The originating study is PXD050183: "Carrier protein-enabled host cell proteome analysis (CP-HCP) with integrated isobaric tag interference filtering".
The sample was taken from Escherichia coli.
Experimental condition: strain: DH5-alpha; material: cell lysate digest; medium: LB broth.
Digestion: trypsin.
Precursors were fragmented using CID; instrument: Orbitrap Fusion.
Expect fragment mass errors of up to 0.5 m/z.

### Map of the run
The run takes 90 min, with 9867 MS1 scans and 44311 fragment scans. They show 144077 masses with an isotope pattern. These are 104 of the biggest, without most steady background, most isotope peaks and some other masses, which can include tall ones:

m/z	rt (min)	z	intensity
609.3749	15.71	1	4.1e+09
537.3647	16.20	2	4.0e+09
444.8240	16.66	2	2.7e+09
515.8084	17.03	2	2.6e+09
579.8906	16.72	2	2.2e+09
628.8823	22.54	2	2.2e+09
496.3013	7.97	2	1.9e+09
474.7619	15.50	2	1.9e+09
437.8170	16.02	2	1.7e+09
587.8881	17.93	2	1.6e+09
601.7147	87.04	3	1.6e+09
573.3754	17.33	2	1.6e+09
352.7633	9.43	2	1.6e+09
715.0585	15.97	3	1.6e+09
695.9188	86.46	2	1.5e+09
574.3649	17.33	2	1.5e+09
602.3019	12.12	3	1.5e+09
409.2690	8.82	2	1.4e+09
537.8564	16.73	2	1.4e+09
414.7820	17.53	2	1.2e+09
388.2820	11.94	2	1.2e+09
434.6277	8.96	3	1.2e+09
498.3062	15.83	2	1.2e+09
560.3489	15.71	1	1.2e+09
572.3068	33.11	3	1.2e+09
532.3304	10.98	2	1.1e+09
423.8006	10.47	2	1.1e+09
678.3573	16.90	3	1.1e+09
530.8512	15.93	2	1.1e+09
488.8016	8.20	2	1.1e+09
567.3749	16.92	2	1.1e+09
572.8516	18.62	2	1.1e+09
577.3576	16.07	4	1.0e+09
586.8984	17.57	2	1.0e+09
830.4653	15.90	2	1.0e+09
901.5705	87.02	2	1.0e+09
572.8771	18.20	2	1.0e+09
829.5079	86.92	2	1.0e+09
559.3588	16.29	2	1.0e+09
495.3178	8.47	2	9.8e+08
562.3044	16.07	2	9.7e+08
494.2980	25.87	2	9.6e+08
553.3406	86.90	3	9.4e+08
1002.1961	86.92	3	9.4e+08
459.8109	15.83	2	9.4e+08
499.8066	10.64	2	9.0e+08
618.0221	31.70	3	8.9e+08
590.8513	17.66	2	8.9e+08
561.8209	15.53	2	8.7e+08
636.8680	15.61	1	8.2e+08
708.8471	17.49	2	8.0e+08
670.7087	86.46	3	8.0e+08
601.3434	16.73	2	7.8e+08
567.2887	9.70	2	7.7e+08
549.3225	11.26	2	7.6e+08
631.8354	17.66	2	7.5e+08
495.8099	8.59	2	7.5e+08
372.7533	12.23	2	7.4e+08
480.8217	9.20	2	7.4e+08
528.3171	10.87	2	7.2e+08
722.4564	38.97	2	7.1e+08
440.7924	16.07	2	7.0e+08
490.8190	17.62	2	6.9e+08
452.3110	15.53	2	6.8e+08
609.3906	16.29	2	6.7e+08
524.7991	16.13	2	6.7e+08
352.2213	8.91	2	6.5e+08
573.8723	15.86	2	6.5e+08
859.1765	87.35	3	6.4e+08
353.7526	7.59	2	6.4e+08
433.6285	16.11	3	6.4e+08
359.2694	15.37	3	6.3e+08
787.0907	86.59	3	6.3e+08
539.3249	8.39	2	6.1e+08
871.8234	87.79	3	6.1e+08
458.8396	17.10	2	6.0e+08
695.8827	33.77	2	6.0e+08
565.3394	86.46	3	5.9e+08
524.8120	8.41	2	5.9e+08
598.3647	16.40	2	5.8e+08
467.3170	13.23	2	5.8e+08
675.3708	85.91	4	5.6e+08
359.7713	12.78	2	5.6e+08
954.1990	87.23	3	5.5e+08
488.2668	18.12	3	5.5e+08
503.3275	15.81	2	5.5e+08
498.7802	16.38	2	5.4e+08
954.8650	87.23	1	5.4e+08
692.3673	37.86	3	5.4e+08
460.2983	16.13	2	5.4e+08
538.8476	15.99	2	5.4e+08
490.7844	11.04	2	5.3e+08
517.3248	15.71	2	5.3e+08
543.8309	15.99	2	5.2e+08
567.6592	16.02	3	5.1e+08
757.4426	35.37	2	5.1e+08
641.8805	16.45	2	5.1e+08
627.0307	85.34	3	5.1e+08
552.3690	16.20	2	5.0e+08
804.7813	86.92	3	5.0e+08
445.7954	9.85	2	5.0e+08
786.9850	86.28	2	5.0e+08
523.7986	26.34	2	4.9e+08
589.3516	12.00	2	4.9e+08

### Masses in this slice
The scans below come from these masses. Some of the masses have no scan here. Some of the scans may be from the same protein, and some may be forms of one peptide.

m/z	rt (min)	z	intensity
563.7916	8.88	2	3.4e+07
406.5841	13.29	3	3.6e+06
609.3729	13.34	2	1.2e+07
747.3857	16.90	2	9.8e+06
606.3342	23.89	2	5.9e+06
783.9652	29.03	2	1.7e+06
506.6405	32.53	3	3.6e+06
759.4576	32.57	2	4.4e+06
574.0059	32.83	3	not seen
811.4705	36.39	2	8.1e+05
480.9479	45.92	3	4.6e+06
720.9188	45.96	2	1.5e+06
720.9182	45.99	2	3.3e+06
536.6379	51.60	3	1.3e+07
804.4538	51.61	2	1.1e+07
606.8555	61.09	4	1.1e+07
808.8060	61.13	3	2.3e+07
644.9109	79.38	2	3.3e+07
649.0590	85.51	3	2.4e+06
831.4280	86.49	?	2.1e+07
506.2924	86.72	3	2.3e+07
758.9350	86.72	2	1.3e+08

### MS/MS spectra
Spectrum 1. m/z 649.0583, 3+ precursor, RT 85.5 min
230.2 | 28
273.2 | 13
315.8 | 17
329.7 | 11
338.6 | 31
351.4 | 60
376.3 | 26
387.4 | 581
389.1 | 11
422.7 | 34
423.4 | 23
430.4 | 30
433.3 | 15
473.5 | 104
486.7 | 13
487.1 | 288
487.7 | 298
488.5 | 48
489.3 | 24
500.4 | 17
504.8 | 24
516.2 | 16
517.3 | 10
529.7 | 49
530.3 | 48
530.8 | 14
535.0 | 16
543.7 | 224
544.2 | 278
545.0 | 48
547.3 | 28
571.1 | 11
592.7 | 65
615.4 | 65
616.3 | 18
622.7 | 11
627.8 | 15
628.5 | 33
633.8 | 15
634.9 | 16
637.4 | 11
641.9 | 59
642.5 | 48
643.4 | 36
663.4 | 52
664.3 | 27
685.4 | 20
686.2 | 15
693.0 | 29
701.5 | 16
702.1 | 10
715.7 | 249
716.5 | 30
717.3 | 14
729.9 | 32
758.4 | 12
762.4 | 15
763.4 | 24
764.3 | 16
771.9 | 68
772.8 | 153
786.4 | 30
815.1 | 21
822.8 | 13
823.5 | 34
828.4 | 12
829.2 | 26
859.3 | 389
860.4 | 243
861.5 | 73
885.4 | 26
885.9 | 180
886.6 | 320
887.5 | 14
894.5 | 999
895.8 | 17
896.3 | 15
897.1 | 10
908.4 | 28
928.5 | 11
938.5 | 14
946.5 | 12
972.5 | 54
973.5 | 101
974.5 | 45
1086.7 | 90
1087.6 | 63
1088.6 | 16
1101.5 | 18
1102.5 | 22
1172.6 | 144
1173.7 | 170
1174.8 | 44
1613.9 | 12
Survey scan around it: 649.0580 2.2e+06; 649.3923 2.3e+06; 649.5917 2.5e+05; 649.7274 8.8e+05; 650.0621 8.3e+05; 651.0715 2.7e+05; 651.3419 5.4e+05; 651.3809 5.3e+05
ID: (tmt)-AK(tmt)DAEIPVFLLDR - very strong
Protein: Galactofuranose-binding protein YtfQ (ytfQ, P39325)
Labelled peaks: 387.4 [b3²⁺], 422.7 [b4²⁺], 430.4 [y7²⁺], 487.7 [b5²⁺], 544.2 [b6²⁺], 592.7 [b7²⁺], 641.9 [b8²⁺], 663.4 [y5], 664.3 [y5 isotope], 715.7 [b9²⁺], 771.9 [b10²⁺], 859.3 [y7], 860.4 [y7 isotope], 885.9 [b12²⁺], 972.5 [y8], 973.5 [b5], 974.5 [b5 isotope], 1086.7 [b6], 1087.6 [b6 isotope], 1172.6 [y10]

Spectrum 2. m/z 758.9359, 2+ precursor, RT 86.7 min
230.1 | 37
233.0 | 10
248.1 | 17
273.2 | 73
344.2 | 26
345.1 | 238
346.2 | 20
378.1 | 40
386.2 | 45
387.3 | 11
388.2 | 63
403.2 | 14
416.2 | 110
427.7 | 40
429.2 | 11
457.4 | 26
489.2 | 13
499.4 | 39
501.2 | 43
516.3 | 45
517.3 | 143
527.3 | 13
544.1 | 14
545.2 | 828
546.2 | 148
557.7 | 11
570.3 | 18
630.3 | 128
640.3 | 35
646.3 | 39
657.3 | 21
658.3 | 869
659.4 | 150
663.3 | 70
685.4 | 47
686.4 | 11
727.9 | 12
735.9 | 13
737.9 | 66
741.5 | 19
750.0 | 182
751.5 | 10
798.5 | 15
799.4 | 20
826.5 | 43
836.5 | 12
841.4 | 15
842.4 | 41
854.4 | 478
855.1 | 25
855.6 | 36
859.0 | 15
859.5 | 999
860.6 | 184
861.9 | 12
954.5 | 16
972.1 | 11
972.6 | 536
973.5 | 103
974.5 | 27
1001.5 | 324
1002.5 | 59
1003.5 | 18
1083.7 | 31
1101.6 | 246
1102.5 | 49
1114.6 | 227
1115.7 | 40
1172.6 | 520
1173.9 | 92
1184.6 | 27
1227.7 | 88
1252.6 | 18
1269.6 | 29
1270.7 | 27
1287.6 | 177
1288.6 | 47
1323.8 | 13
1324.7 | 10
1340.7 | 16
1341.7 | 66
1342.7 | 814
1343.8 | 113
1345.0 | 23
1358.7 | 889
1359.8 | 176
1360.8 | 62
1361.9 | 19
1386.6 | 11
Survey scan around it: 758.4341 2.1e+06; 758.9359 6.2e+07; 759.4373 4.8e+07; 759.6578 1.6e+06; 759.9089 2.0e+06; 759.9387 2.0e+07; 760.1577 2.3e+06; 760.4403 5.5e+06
Relative to scan 1, the neutral mass is about 428.30 Da lighter. Recurring here: that scan's y5, y7, y8 and y10. Moved by the same mass: scan 1's b5 to 545.2 (b3 here), b6 to 658.3 (b4 here).
ID: (tmt)-DAEIPVFLLDR - very strong
Protein: Galactofuranose-binding protein YtfQ (ytfQ, P39325)
Labelled peaks: 273.2 [y2-NH3], 345.1 [b1], 386.2 [y3-NH3], 387.3 [y3-NH3 isotope], 388.2 [a2], 403.2 [y3], 416.2 [b2], 516.3 [y4], 517.3 [a3], 545.2 [b3], 546.2 [b3 isotope], 630.3 [a4], 640.3 [b4-H2O], 646.3 [y5-NH3], 658.3 [b4], 659.4 [b4 isotope], 663.3 [y5], 750.0 [precursor-H2O²⁺], 826.5 [a6], 842.4 [y7-NH3], 854.4 [b6], 859.5 [y7], 860.6 [y7 isotope], 972.6 [y8], 973.5 [y8 isotope], 1001.5 [b7], 1002.5 [b7 isotope], 1083.7 [y9-H2O], 1101.6 [y9], 1102.5 [y9 isotope], 1114.6 [b8], 1115.7 [b8 isotope], 1172.6 [y10], 1227.7 [b9], 1342.7 [b10], 1343.8 [b10 isotope]

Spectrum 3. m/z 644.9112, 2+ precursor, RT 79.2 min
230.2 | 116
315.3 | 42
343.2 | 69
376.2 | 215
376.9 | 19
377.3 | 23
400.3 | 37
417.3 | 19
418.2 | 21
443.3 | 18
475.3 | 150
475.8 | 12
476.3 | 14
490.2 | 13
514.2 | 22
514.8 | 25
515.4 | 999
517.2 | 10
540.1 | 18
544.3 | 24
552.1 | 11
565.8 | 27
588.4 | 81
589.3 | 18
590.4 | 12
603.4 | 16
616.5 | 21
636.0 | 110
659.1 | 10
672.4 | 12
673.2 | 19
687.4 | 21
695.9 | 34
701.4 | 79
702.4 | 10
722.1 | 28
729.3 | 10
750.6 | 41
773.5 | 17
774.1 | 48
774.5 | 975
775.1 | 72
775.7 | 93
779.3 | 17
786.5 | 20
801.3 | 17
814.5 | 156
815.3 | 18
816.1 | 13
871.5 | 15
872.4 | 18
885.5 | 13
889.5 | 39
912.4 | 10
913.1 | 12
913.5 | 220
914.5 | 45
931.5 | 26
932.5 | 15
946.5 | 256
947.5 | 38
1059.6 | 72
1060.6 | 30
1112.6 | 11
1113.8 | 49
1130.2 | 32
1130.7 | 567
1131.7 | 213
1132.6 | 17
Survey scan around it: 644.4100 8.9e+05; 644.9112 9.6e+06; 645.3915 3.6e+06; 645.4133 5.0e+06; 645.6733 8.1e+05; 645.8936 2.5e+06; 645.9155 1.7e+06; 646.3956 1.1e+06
ID: (tmt)-IGDWLVK(tmt) - very strong
Protein: Galactofuranose-binding protein YtfQ (ytfQ, P39325)
Labelled peaks: 315.3 [a1], 343.2 [b1], 376.2 [y1], 400.3 [b2], 475.3 [y2], 515.4 [b3], 588.4 [y3], 589.3 [y3 isotope], 636.0 [precursor-H2O²⁺], 701.4 [b4], 702.4 [b4 isotope], 774.5 [y4], 814.5 [b5], 815.3 [b5 isotope], 889.5 [y5], 913.5 [b6], 914.5 [b6 isotope], 946.5 [y6], 947.5 [y6 isotope]

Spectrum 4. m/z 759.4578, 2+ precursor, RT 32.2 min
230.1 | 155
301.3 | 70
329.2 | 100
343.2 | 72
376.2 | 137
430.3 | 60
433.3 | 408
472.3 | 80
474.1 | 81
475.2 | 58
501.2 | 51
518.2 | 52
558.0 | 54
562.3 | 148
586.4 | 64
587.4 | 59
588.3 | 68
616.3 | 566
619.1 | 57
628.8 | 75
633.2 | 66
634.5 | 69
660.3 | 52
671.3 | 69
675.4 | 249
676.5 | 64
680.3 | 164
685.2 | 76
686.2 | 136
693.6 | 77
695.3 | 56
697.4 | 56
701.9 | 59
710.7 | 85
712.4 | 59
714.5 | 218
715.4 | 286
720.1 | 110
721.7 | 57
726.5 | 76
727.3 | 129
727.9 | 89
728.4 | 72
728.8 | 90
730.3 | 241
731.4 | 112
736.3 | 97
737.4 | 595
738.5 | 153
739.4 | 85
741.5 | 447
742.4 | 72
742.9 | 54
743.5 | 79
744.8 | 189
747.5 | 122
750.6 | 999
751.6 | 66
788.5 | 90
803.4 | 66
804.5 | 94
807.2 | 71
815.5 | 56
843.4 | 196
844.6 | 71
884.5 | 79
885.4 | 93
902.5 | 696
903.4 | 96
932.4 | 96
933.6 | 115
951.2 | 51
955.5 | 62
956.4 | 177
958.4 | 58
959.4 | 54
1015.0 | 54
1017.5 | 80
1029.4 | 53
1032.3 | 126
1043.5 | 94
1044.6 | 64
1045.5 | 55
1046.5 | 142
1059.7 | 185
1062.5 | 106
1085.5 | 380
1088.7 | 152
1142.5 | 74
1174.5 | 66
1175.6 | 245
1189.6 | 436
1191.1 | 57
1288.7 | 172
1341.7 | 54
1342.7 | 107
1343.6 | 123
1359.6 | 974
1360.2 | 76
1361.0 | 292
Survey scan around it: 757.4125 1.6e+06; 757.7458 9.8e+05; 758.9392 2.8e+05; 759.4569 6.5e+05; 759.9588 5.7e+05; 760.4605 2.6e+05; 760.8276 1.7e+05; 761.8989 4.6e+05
ID: (tmt)-VTADNILEGK(tmt) - very strong
Protein: Galactofuranose-binding protein YtfQ (ytfQ, P39325)
Labelled peaks: 301.3 [a1], 329.2 [b1], 376.2 [y1], 430.3 [b2], 433.3 [y2], 501.2 [b3], 562.3 [y3], 588.3 [a4], 616.3 [b4], 675.4 [y4], 676.5 [y4 isotope], 712.4 [b5-H2O], 730.3 [b5], 731.4 [b5 isotope], 750.6 [precursor-H2O²⁺], 788.5 [y5], 815.5 [a6], 843.4 [b6], 844.6 [b6 isotope], 884.5 [y6-H2O], 885.4 [y6-NH3], 902.5 [y6], 903.4 [y6 isotope], 956.4 [b7], 1017.5 [y7], 1085.5 [b8], 1088.7 [y8], 1142.5 [b9], 1189.6 [y9]

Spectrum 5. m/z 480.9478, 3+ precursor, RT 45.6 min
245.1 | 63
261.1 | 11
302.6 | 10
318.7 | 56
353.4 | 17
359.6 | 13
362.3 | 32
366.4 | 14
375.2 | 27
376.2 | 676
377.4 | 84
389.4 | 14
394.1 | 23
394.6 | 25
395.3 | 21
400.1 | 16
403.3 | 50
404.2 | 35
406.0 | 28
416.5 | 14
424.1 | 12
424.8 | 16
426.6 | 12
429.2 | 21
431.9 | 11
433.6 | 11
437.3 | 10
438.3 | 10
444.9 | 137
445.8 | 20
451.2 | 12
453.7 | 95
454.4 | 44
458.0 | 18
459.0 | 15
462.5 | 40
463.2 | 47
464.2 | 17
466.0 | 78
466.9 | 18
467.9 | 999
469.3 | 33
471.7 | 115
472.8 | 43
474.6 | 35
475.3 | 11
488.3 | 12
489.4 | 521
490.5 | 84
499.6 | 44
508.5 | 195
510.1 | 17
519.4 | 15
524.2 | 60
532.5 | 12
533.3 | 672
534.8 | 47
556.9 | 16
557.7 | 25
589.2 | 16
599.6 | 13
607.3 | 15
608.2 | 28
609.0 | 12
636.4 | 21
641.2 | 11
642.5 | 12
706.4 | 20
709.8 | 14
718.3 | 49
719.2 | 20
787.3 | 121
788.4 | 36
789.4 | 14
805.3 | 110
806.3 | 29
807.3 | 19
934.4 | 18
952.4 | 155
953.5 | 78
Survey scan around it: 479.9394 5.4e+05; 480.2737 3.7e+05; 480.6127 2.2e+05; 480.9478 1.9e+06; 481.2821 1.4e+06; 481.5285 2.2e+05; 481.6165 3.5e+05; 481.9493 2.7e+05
ID: (tmt)-EVMESFIK(tmt) - very strong
Protein: Galactofuranose-binding protein YtfQ (ytfQ, P39325)
Labelled peaks: 245.1 [y2²⁺], 318.7 [y3²⁺], 362.3 [y4²⁺], 376.2 [y1], 377.4 [y1 isotope], 403.3 [b5²⁺], 467.9 [b6-H2O²⁺], 489.4 [y2], 490.5 [y2 isotope], 524.2 [b7-H2O²⁺], 533.3 [b7²⁺], 636.4 [y3], 718.3 [b4], 719.2 [b4 isotope], 787.3 [b5-H2O], 788.4 [b5-H2O isotope], 805.3 [b5], 806.3 [b5 isotope], 952.4 [b6], 953.5 [b6 isotope]

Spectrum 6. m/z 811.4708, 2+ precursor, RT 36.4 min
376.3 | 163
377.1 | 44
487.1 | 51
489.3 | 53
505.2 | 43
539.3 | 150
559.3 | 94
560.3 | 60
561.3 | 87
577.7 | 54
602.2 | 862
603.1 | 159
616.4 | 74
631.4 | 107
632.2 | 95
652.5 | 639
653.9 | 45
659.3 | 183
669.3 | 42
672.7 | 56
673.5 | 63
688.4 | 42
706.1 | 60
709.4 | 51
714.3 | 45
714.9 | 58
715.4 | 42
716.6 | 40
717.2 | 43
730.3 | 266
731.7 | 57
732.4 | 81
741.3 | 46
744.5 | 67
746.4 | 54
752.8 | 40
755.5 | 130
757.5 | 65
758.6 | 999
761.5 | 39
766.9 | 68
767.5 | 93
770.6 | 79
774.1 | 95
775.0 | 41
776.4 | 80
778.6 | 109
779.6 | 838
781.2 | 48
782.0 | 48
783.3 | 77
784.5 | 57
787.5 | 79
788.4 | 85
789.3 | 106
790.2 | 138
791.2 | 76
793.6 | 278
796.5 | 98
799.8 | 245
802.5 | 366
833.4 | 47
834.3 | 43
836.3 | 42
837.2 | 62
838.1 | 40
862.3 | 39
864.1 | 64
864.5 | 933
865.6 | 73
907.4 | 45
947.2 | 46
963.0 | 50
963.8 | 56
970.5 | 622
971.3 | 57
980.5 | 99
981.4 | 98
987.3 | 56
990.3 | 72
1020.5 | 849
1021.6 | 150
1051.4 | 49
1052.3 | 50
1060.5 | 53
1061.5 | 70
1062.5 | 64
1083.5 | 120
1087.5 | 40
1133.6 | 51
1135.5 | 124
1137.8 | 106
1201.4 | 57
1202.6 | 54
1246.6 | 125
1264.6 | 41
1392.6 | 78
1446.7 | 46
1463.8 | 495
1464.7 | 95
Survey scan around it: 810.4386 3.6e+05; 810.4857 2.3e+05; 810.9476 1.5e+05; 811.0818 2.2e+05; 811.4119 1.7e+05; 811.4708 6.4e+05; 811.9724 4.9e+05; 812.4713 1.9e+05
ID: (tmt)-GSIDGVPDIYK(tmt) - very strong
Protein: Galactofuranose-binding protein YtfQ (ytfQ, P39325)
Labelled peaks: 376.3 [y1], 377.1 [y1 isotope], 539.3 [y2], 559.3 [y8-H2O²⁺], 602.2 [b4], 603.1 [b4 isotope], 652.5 [y3], 659.3 [b5], 730.3 [a6], 767.5 [y4], 802.5 [precursor-H2O²⁺], 864.5 [y5], 865.6 [y5 isotope], 970.5 [b8], 971.3 [b8 isotope], 1020.5 [y7], 1021.6 [y7 isotope], 1083.5 [b9], 1135.5 [y8], 1246.6 [b10]

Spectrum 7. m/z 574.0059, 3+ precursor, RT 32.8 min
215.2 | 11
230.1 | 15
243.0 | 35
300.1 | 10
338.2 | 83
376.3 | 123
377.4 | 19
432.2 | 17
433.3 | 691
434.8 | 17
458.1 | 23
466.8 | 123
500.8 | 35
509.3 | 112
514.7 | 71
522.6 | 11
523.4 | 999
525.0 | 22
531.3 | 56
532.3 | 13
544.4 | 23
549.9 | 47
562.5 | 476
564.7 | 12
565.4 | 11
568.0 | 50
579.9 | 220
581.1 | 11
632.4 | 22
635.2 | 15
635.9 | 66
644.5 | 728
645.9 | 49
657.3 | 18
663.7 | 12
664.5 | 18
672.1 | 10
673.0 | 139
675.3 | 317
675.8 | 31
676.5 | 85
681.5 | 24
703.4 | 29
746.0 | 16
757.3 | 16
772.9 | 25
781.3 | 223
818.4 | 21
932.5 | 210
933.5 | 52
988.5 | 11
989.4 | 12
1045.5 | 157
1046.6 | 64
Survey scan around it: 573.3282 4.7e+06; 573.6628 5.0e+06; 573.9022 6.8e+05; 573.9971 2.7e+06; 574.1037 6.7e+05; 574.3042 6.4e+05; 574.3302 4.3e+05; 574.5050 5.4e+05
Against scan 4, the neutral mass is about 202.09 Da heavier. The peaks in common include that scan's y1, y2, y3 and y4. Shifted by that mass: that scan's b1 to 531.3 (b3 here), b2 to 632.4 (b4 here), b3 to 703.4 (b5 here), b4 to 818.4 (b6 here), b5 to 932.5 (b7 here).
ID: (tmt)-TTVTADNILEGK(tmt) - very strong
Protein: Galactofuranose-binding protein YtfQ (ytfQ, P39325)
Labelled peaks: 338.2 [y4²⁺], 376.3 [y1], 377.4 [y1 isotope], 433.3 [y2], 466.8 [b7²⁺], 509.3 [y7²⁺], 523.4 [b8²⁺], 531.3 [b3], 532.3 [b3 isotope], 562.5 [y3], 568.0 [precursor-H2O³⁺], 579.9 [b9²⁺], 632.4 [b4], 644.5 [b10²⁺], 673.0 [b11²⁺], 675.3 [y4], 703.4 [b5], 818.4 [b6], 932.5 [b7], 933.5 [b7 isotope], 1045.5 [b8], 1046.6 [b8 isotope]

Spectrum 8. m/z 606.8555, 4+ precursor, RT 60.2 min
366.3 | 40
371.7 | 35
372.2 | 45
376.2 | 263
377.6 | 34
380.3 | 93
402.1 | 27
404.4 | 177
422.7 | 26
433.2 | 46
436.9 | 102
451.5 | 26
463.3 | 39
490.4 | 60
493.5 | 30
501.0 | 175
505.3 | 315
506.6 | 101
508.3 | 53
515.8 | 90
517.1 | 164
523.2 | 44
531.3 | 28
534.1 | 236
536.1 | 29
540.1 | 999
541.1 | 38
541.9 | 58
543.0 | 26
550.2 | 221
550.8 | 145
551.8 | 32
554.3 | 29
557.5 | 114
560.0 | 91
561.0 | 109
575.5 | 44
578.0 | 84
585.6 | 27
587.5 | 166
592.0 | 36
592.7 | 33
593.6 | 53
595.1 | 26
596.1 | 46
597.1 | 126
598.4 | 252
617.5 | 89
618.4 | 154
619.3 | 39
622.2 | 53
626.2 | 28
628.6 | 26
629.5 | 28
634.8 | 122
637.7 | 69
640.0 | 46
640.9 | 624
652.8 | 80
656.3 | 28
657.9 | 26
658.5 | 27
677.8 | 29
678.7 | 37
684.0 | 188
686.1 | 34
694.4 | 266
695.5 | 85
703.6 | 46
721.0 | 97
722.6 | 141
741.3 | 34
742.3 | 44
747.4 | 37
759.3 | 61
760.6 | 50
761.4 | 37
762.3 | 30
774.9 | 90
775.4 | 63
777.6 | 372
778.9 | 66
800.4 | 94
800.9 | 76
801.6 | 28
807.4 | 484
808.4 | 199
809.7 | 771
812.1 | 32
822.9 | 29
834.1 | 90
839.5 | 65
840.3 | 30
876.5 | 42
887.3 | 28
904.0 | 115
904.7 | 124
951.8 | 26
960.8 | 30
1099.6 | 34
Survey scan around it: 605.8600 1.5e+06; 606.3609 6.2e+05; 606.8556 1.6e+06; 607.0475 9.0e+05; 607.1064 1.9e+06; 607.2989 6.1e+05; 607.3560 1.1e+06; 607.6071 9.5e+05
ID: (tmt)-STLYLPDTAK(tmt)EELEK(tmt) - very strong
Protein: Galactofuranose-binding protein YtfQ (ytfQ, P39325)
Labelled peaks: 376.2 [y1], 505.3 [y2], 531.3 [b3], 540.1 [y10³⁺], 561.0 [b8²⁺], 578.0 [y11³⁺], 587.5 [b9-H2O²⁺], 617.5 [y6²⁺], 618.4 [y3], 619.3 [y3 isotope], 652.8 [y7²⁺], 694.4 [b4], 695.5 [b4 isotope], 747.4 [y4], 774.9 [b10²⁺], 807.4 [b5], 808.4 [b5 isotope], 809.7 [y10²⁺], 904.0 [b12²⁺]

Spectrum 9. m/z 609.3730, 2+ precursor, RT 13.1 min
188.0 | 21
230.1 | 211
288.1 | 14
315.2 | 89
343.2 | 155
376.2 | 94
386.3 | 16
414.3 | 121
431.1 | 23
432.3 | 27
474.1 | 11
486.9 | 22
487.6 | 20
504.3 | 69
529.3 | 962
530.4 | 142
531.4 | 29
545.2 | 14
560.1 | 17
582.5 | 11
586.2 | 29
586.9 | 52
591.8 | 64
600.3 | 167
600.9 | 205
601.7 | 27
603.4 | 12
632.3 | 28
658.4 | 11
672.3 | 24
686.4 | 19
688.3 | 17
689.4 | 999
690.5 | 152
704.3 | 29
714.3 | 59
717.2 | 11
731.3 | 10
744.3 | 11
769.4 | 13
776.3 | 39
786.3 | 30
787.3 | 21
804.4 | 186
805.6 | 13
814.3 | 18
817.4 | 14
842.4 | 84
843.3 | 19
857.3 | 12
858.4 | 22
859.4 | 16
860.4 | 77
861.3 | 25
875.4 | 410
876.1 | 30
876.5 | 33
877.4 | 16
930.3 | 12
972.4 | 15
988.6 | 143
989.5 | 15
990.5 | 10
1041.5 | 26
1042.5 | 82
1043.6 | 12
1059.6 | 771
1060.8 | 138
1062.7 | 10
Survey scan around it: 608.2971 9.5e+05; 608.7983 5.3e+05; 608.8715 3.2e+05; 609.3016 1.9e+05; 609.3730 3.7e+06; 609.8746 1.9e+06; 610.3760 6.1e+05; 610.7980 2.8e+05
ID: (tmt)-IADGQQK(tmt) - very strong
Protein: Galactofuranose-binding protein YtfQ (ytfQ, P39325)
Labelled peaks: 315.2 [a1], 343.2 [b1], 376.2 [y1], 414.3 [b2], 504.3 [y2], 529.3 [b3], 530.4 [b3 isotope], 586.2 [b4], 600.3 [precursor-H2O²⁺], 632.3 [y3], 672.3 [y4-NH3], 689.4 [y4], 690.5 [y4 isotope], 714.3 [b5], 804.4 [y5], 805.6 [y5 isotope], 842.4 [b6], 843.3 [b6 isotope], 858.4 [y6-NH3], 859.4 [y6-NH3 isotope], 875.4 [y6]

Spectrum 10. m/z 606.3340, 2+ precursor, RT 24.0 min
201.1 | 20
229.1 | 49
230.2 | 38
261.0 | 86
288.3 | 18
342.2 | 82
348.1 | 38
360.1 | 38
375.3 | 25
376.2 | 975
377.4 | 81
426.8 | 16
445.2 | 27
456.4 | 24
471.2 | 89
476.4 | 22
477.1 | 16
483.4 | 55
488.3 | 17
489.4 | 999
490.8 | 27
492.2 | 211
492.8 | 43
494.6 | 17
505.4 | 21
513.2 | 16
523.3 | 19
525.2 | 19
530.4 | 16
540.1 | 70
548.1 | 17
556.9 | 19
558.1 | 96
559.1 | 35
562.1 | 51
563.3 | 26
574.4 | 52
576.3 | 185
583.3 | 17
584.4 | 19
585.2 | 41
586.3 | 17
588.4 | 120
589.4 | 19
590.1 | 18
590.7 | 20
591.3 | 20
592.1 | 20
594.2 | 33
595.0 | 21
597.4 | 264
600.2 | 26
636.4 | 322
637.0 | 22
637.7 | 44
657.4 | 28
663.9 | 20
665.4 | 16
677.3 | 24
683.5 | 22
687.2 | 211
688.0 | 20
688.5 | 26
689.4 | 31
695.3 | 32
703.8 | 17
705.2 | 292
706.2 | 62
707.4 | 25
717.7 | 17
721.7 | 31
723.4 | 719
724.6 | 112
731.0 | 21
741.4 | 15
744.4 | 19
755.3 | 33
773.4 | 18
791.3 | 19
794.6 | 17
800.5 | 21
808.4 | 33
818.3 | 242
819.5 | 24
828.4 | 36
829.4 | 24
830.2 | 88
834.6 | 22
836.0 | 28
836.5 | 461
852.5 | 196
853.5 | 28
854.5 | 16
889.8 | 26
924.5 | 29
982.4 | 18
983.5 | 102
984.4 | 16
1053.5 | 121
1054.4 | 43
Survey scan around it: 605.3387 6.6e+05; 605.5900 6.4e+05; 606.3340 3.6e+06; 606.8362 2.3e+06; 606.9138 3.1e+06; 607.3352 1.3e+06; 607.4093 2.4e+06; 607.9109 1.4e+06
Relative to scan 5, this peptide measures about 229.17 Da lighter. Shared peaks include scan 5's y1, y2 and y3. Moved by the same mass: that scan's b5 to 576.3.
ID: EVMESFIK(tmt) - very strong
Protein: Galactofuranose-binding protein YtfQ (ytfQ, P39325)
Labelled peaks: 201.1 [a2], 229.1 [b2], 342.2 [b3-H2O], 360.1 [b3], 376.2 [y1], 377.4 [y1 isotope], 471.2 [b4-H2O or y2-H2O], 489.4 [y2], 492.2 [y6²⁺], 558.1 [b5-H2O], 559.1 [b5-H2O isotope], 576.3 [b5], 597.4 [precursor-H2O²⁺], 636.4 [y3], 705.2 [b6-H2O], 706.2 [b6-H2O isotope], 723.4 [y4], 724.6 [y4 isotope], 818.3 [b7-H2O], 836.5 [b7], 852.5 [y5], 853.5 [y5 isotope], 983.5 [y6], 984.4 [y6 isotope]

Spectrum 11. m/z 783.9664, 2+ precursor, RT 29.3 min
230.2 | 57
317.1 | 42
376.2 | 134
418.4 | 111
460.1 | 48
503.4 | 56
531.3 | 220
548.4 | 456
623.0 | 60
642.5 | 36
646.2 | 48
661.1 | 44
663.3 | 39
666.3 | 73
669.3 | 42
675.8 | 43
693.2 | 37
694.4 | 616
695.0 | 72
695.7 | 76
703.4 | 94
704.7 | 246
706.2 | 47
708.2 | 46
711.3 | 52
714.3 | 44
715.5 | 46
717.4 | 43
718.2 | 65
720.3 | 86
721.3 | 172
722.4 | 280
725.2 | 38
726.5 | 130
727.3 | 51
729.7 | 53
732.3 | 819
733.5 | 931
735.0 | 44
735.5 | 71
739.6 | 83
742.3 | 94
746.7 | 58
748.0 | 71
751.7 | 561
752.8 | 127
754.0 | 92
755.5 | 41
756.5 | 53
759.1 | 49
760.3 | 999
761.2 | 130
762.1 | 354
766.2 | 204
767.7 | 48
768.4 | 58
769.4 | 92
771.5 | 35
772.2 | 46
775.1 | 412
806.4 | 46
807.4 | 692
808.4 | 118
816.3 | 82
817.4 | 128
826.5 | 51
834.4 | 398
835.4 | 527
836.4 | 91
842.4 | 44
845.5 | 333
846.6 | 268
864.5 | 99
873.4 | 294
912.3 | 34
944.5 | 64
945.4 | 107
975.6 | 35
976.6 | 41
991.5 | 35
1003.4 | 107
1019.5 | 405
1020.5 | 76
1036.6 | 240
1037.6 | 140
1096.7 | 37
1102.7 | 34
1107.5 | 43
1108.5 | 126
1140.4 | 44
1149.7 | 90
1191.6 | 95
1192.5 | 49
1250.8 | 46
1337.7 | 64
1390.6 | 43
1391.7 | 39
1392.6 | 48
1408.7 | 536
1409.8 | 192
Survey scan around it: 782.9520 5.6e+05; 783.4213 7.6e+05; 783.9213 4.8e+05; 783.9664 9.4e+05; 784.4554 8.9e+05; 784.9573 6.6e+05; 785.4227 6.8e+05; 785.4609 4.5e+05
Against scan 8, the neutral mass is about 857.47 Da lighter. Shared peaks include that scan's b3, b4, b5 and y1.
ID: (tmt)-STLYLPDTAK(tmt) - very strong
Protein: Galactofuranose-binding protein YtfQ (ytfQ, P39325)
Labelled peaks: 317.1 [b1], 376.2 [y1], 418.4 [b2], 503.4 [a3], 531.3 [b3], 548.4 [y3], 663.3 [y4], 666.3 [a4], 694.4 [b4], 742.3 [y5-H2O], 760.3 [y5], 761.2 [y5 isotope], 775.1 [precursor-H2O²⁺], 807.4 [b5], 808.4 [b5 isotope], 873.4 [y6], 991.5 [a7], 1019.5 [b7], 1020.5 [b7 isotope], 1036.6 [y7], 1037.6 [y7 isotope], 1149.7 [y8], 1191.6 [b9], 1192.5 [b9 isotope], 1250.8 [y9]

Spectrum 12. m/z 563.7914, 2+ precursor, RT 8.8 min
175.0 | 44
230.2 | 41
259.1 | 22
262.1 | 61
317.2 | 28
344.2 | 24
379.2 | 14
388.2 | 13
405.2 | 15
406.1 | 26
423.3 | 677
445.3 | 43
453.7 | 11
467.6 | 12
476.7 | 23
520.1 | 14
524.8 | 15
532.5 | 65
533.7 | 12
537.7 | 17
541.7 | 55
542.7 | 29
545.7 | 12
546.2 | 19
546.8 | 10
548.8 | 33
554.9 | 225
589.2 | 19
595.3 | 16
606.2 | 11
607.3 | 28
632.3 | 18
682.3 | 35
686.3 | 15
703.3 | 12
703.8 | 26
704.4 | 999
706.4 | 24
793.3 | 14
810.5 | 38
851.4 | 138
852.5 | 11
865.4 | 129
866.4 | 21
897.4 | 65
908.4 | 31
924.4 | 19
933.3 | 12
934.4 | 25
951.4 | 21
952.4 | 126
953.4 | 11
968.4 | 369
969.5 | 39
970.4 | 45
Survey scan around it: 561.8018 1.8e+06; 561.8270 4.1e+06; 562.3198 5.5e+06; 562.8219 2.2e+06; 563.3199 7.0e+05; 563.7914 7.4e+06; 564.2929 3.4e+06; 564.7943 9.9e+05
ID: (tmt)-SQSGDFTR - very strong
Protein: Galactofuranose-binding protein YtfQ (ytfQ, P39325)
Labelled peaks: 175.0 [y1], 259.1 [y2-NH3], 317.2 [b1], 423.3 [y3], 445.3 [b2], 532.5 [b3], 533.7 [b3 isotope], 554.9 [precursor-H2O²⁺], 682.3 [y6], 704.4 [b5], 810.5 [y7], 851.4 [b6], 852.5 [b6 isotope], 934.4 [b7-H2O], 952.4 [b7], 953.4 [b7 isotope]

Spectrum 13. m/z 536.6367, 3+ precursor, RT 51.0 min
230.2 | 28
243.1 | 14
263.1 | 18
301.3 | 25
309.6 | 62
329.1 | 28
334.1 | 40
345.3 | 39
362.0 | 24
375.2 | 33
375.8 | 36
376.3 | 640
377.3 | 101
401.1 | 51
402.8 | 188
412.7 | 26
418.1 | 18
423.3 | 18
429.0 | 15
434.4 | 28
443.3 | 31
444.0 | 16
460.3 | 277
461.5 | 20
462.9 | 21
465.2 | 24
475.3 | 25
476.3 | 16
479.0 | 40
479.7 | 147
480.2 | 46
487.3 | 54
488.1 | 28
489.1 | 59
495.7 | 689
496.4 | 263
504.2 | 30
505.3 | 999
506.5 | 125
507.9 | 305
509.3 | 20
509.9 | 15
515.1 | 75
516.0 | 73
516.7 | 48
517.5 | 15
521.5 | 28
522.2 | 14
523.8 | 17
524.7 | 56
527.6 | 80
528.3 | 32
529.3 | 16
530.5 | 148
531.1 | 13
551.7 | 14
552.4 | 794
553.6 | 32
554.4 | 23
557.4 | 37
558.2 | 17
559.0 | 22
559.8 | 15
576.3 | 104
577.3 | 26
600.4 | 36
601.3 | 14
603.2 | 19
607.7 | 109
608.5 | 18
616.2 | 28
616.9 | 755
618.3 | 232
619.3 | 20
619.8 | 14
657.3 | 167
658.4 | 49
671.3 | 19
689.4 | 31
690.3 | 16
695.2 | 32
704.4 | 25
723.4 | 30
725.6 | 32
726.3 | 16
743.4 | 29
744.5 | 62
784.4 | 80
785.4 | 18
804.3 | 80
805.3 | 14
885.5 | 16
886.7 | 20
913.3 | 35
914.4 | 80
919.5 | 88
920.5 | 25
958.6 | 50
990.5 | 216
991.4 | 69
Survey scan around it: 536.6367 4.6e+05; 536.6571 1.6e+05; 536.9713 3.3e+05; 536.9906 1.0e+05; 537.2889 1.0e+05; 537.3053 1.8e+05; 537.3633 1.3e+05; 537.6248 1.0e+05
ID: (tmt)-MAGPAFDALEK(tmt) - very strong
Protein: Galactofuranose-binding protein YtfQ (ytfQ, P39325)
Labelled peaks: 329.1 [b5²⁺], 376.3 [y1], 377.3 [y1 isotope], 402.8 [y5²⁺ or b6²⁺], 460.3 [b7²⁺], 495.7 [b8²⁺], 505.3 [y2], 506.5 [y2 isotope], 552.4 [b9²⁺], 600.4 [y3-H2O], 601.3 [y3-H2O isotope], 616.9 [b10²⁺], 618.3 [y3], 619.3 [y3 isotope], 657.3 [b5], 658.4 [b5 isotope], 689.4 [y4], 690.3 [y4 isotope], 804.3 [b6 or y5], 919.5 [b7], 920.5 [b7 isotope], 990.5 [b8], 991.4 [b8 isotope]

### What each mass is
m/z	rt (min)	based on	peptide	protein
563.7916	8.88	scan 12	(tmt)-SQSGDFTR	ytfQ
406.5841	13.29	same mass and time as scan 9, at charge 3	(tmt)-IADGQQK(tmt)	ytfQ
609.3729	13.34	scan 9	(tmt)-IADGQQK(tmt)	ytfQ
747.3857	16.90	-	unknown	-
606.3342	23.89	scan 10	EVMESFIK(tmt)	ytfQ
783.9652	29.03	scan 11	(tmt)-STLYLPDTAK(tmt)	ytfQ
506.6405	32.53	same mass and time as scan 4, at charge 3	(tmt)-VTADNILEGK(tmt)	ytfQ
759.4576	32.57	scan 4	(tmt)-VTADNILEGK(tmt)	ytfQ
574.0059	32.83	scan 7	(tmt)-TTVTADNILEGK(tmt)	ytfQ
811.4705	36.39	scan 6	(tmt)-GSIDGVPDIYK(tmt)	ytfQ
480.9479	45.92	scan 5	(tmt)-EVMESFIK(tmt)	ytfQ
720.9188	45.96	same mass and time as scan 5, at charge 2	(tmt)-EVMESFIK(tmt)	ytfQ
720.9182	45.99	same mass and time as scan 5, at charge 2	(tmt)-EVMESFIK(tmt)	ytfQ
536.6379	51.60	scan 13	(tmt)-MAGPAFDALEK(tmt)	ytfQ
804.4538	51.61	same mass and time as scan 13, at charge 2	(tmt)-MAGPAFDALEK(tmt)	ytfQ
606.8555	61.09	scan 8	(tmt)-STLYLPDTAK(tmt)EELEK(tmt)	ytfQ
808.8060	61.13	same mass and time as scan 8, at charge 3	(tmt)-STLYLPDTAK(tmt)EELEK(tmt)	ytfQ
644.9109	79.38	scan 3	(tmt)-IGDWLVK(tmt)	ytfQ
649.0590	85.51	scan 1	(tmt)-AK(tmt)DAEIPVFLLDR	ytfQ
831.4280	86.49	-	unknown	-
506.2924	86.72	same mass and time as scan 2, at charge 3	(tmt)-DAEIPVFLLDR	ytfQ
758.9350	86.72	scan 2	(tmt)-DAEIPVFLLDR	ytfQ

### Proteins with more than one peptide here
- Scans 1, 2, 3, 4, 5, 6, 7, 8, 9, 10, 11, 12 and 13: 12 peptides of Galactofuranose-binding protein YtfQ (ytfQ, P39325). These scans cover residues 58-64, 100-112, 124-135, 137-143, 186-193, 198-205, 245-255, 272-282 and 298-312 of its 318 residues.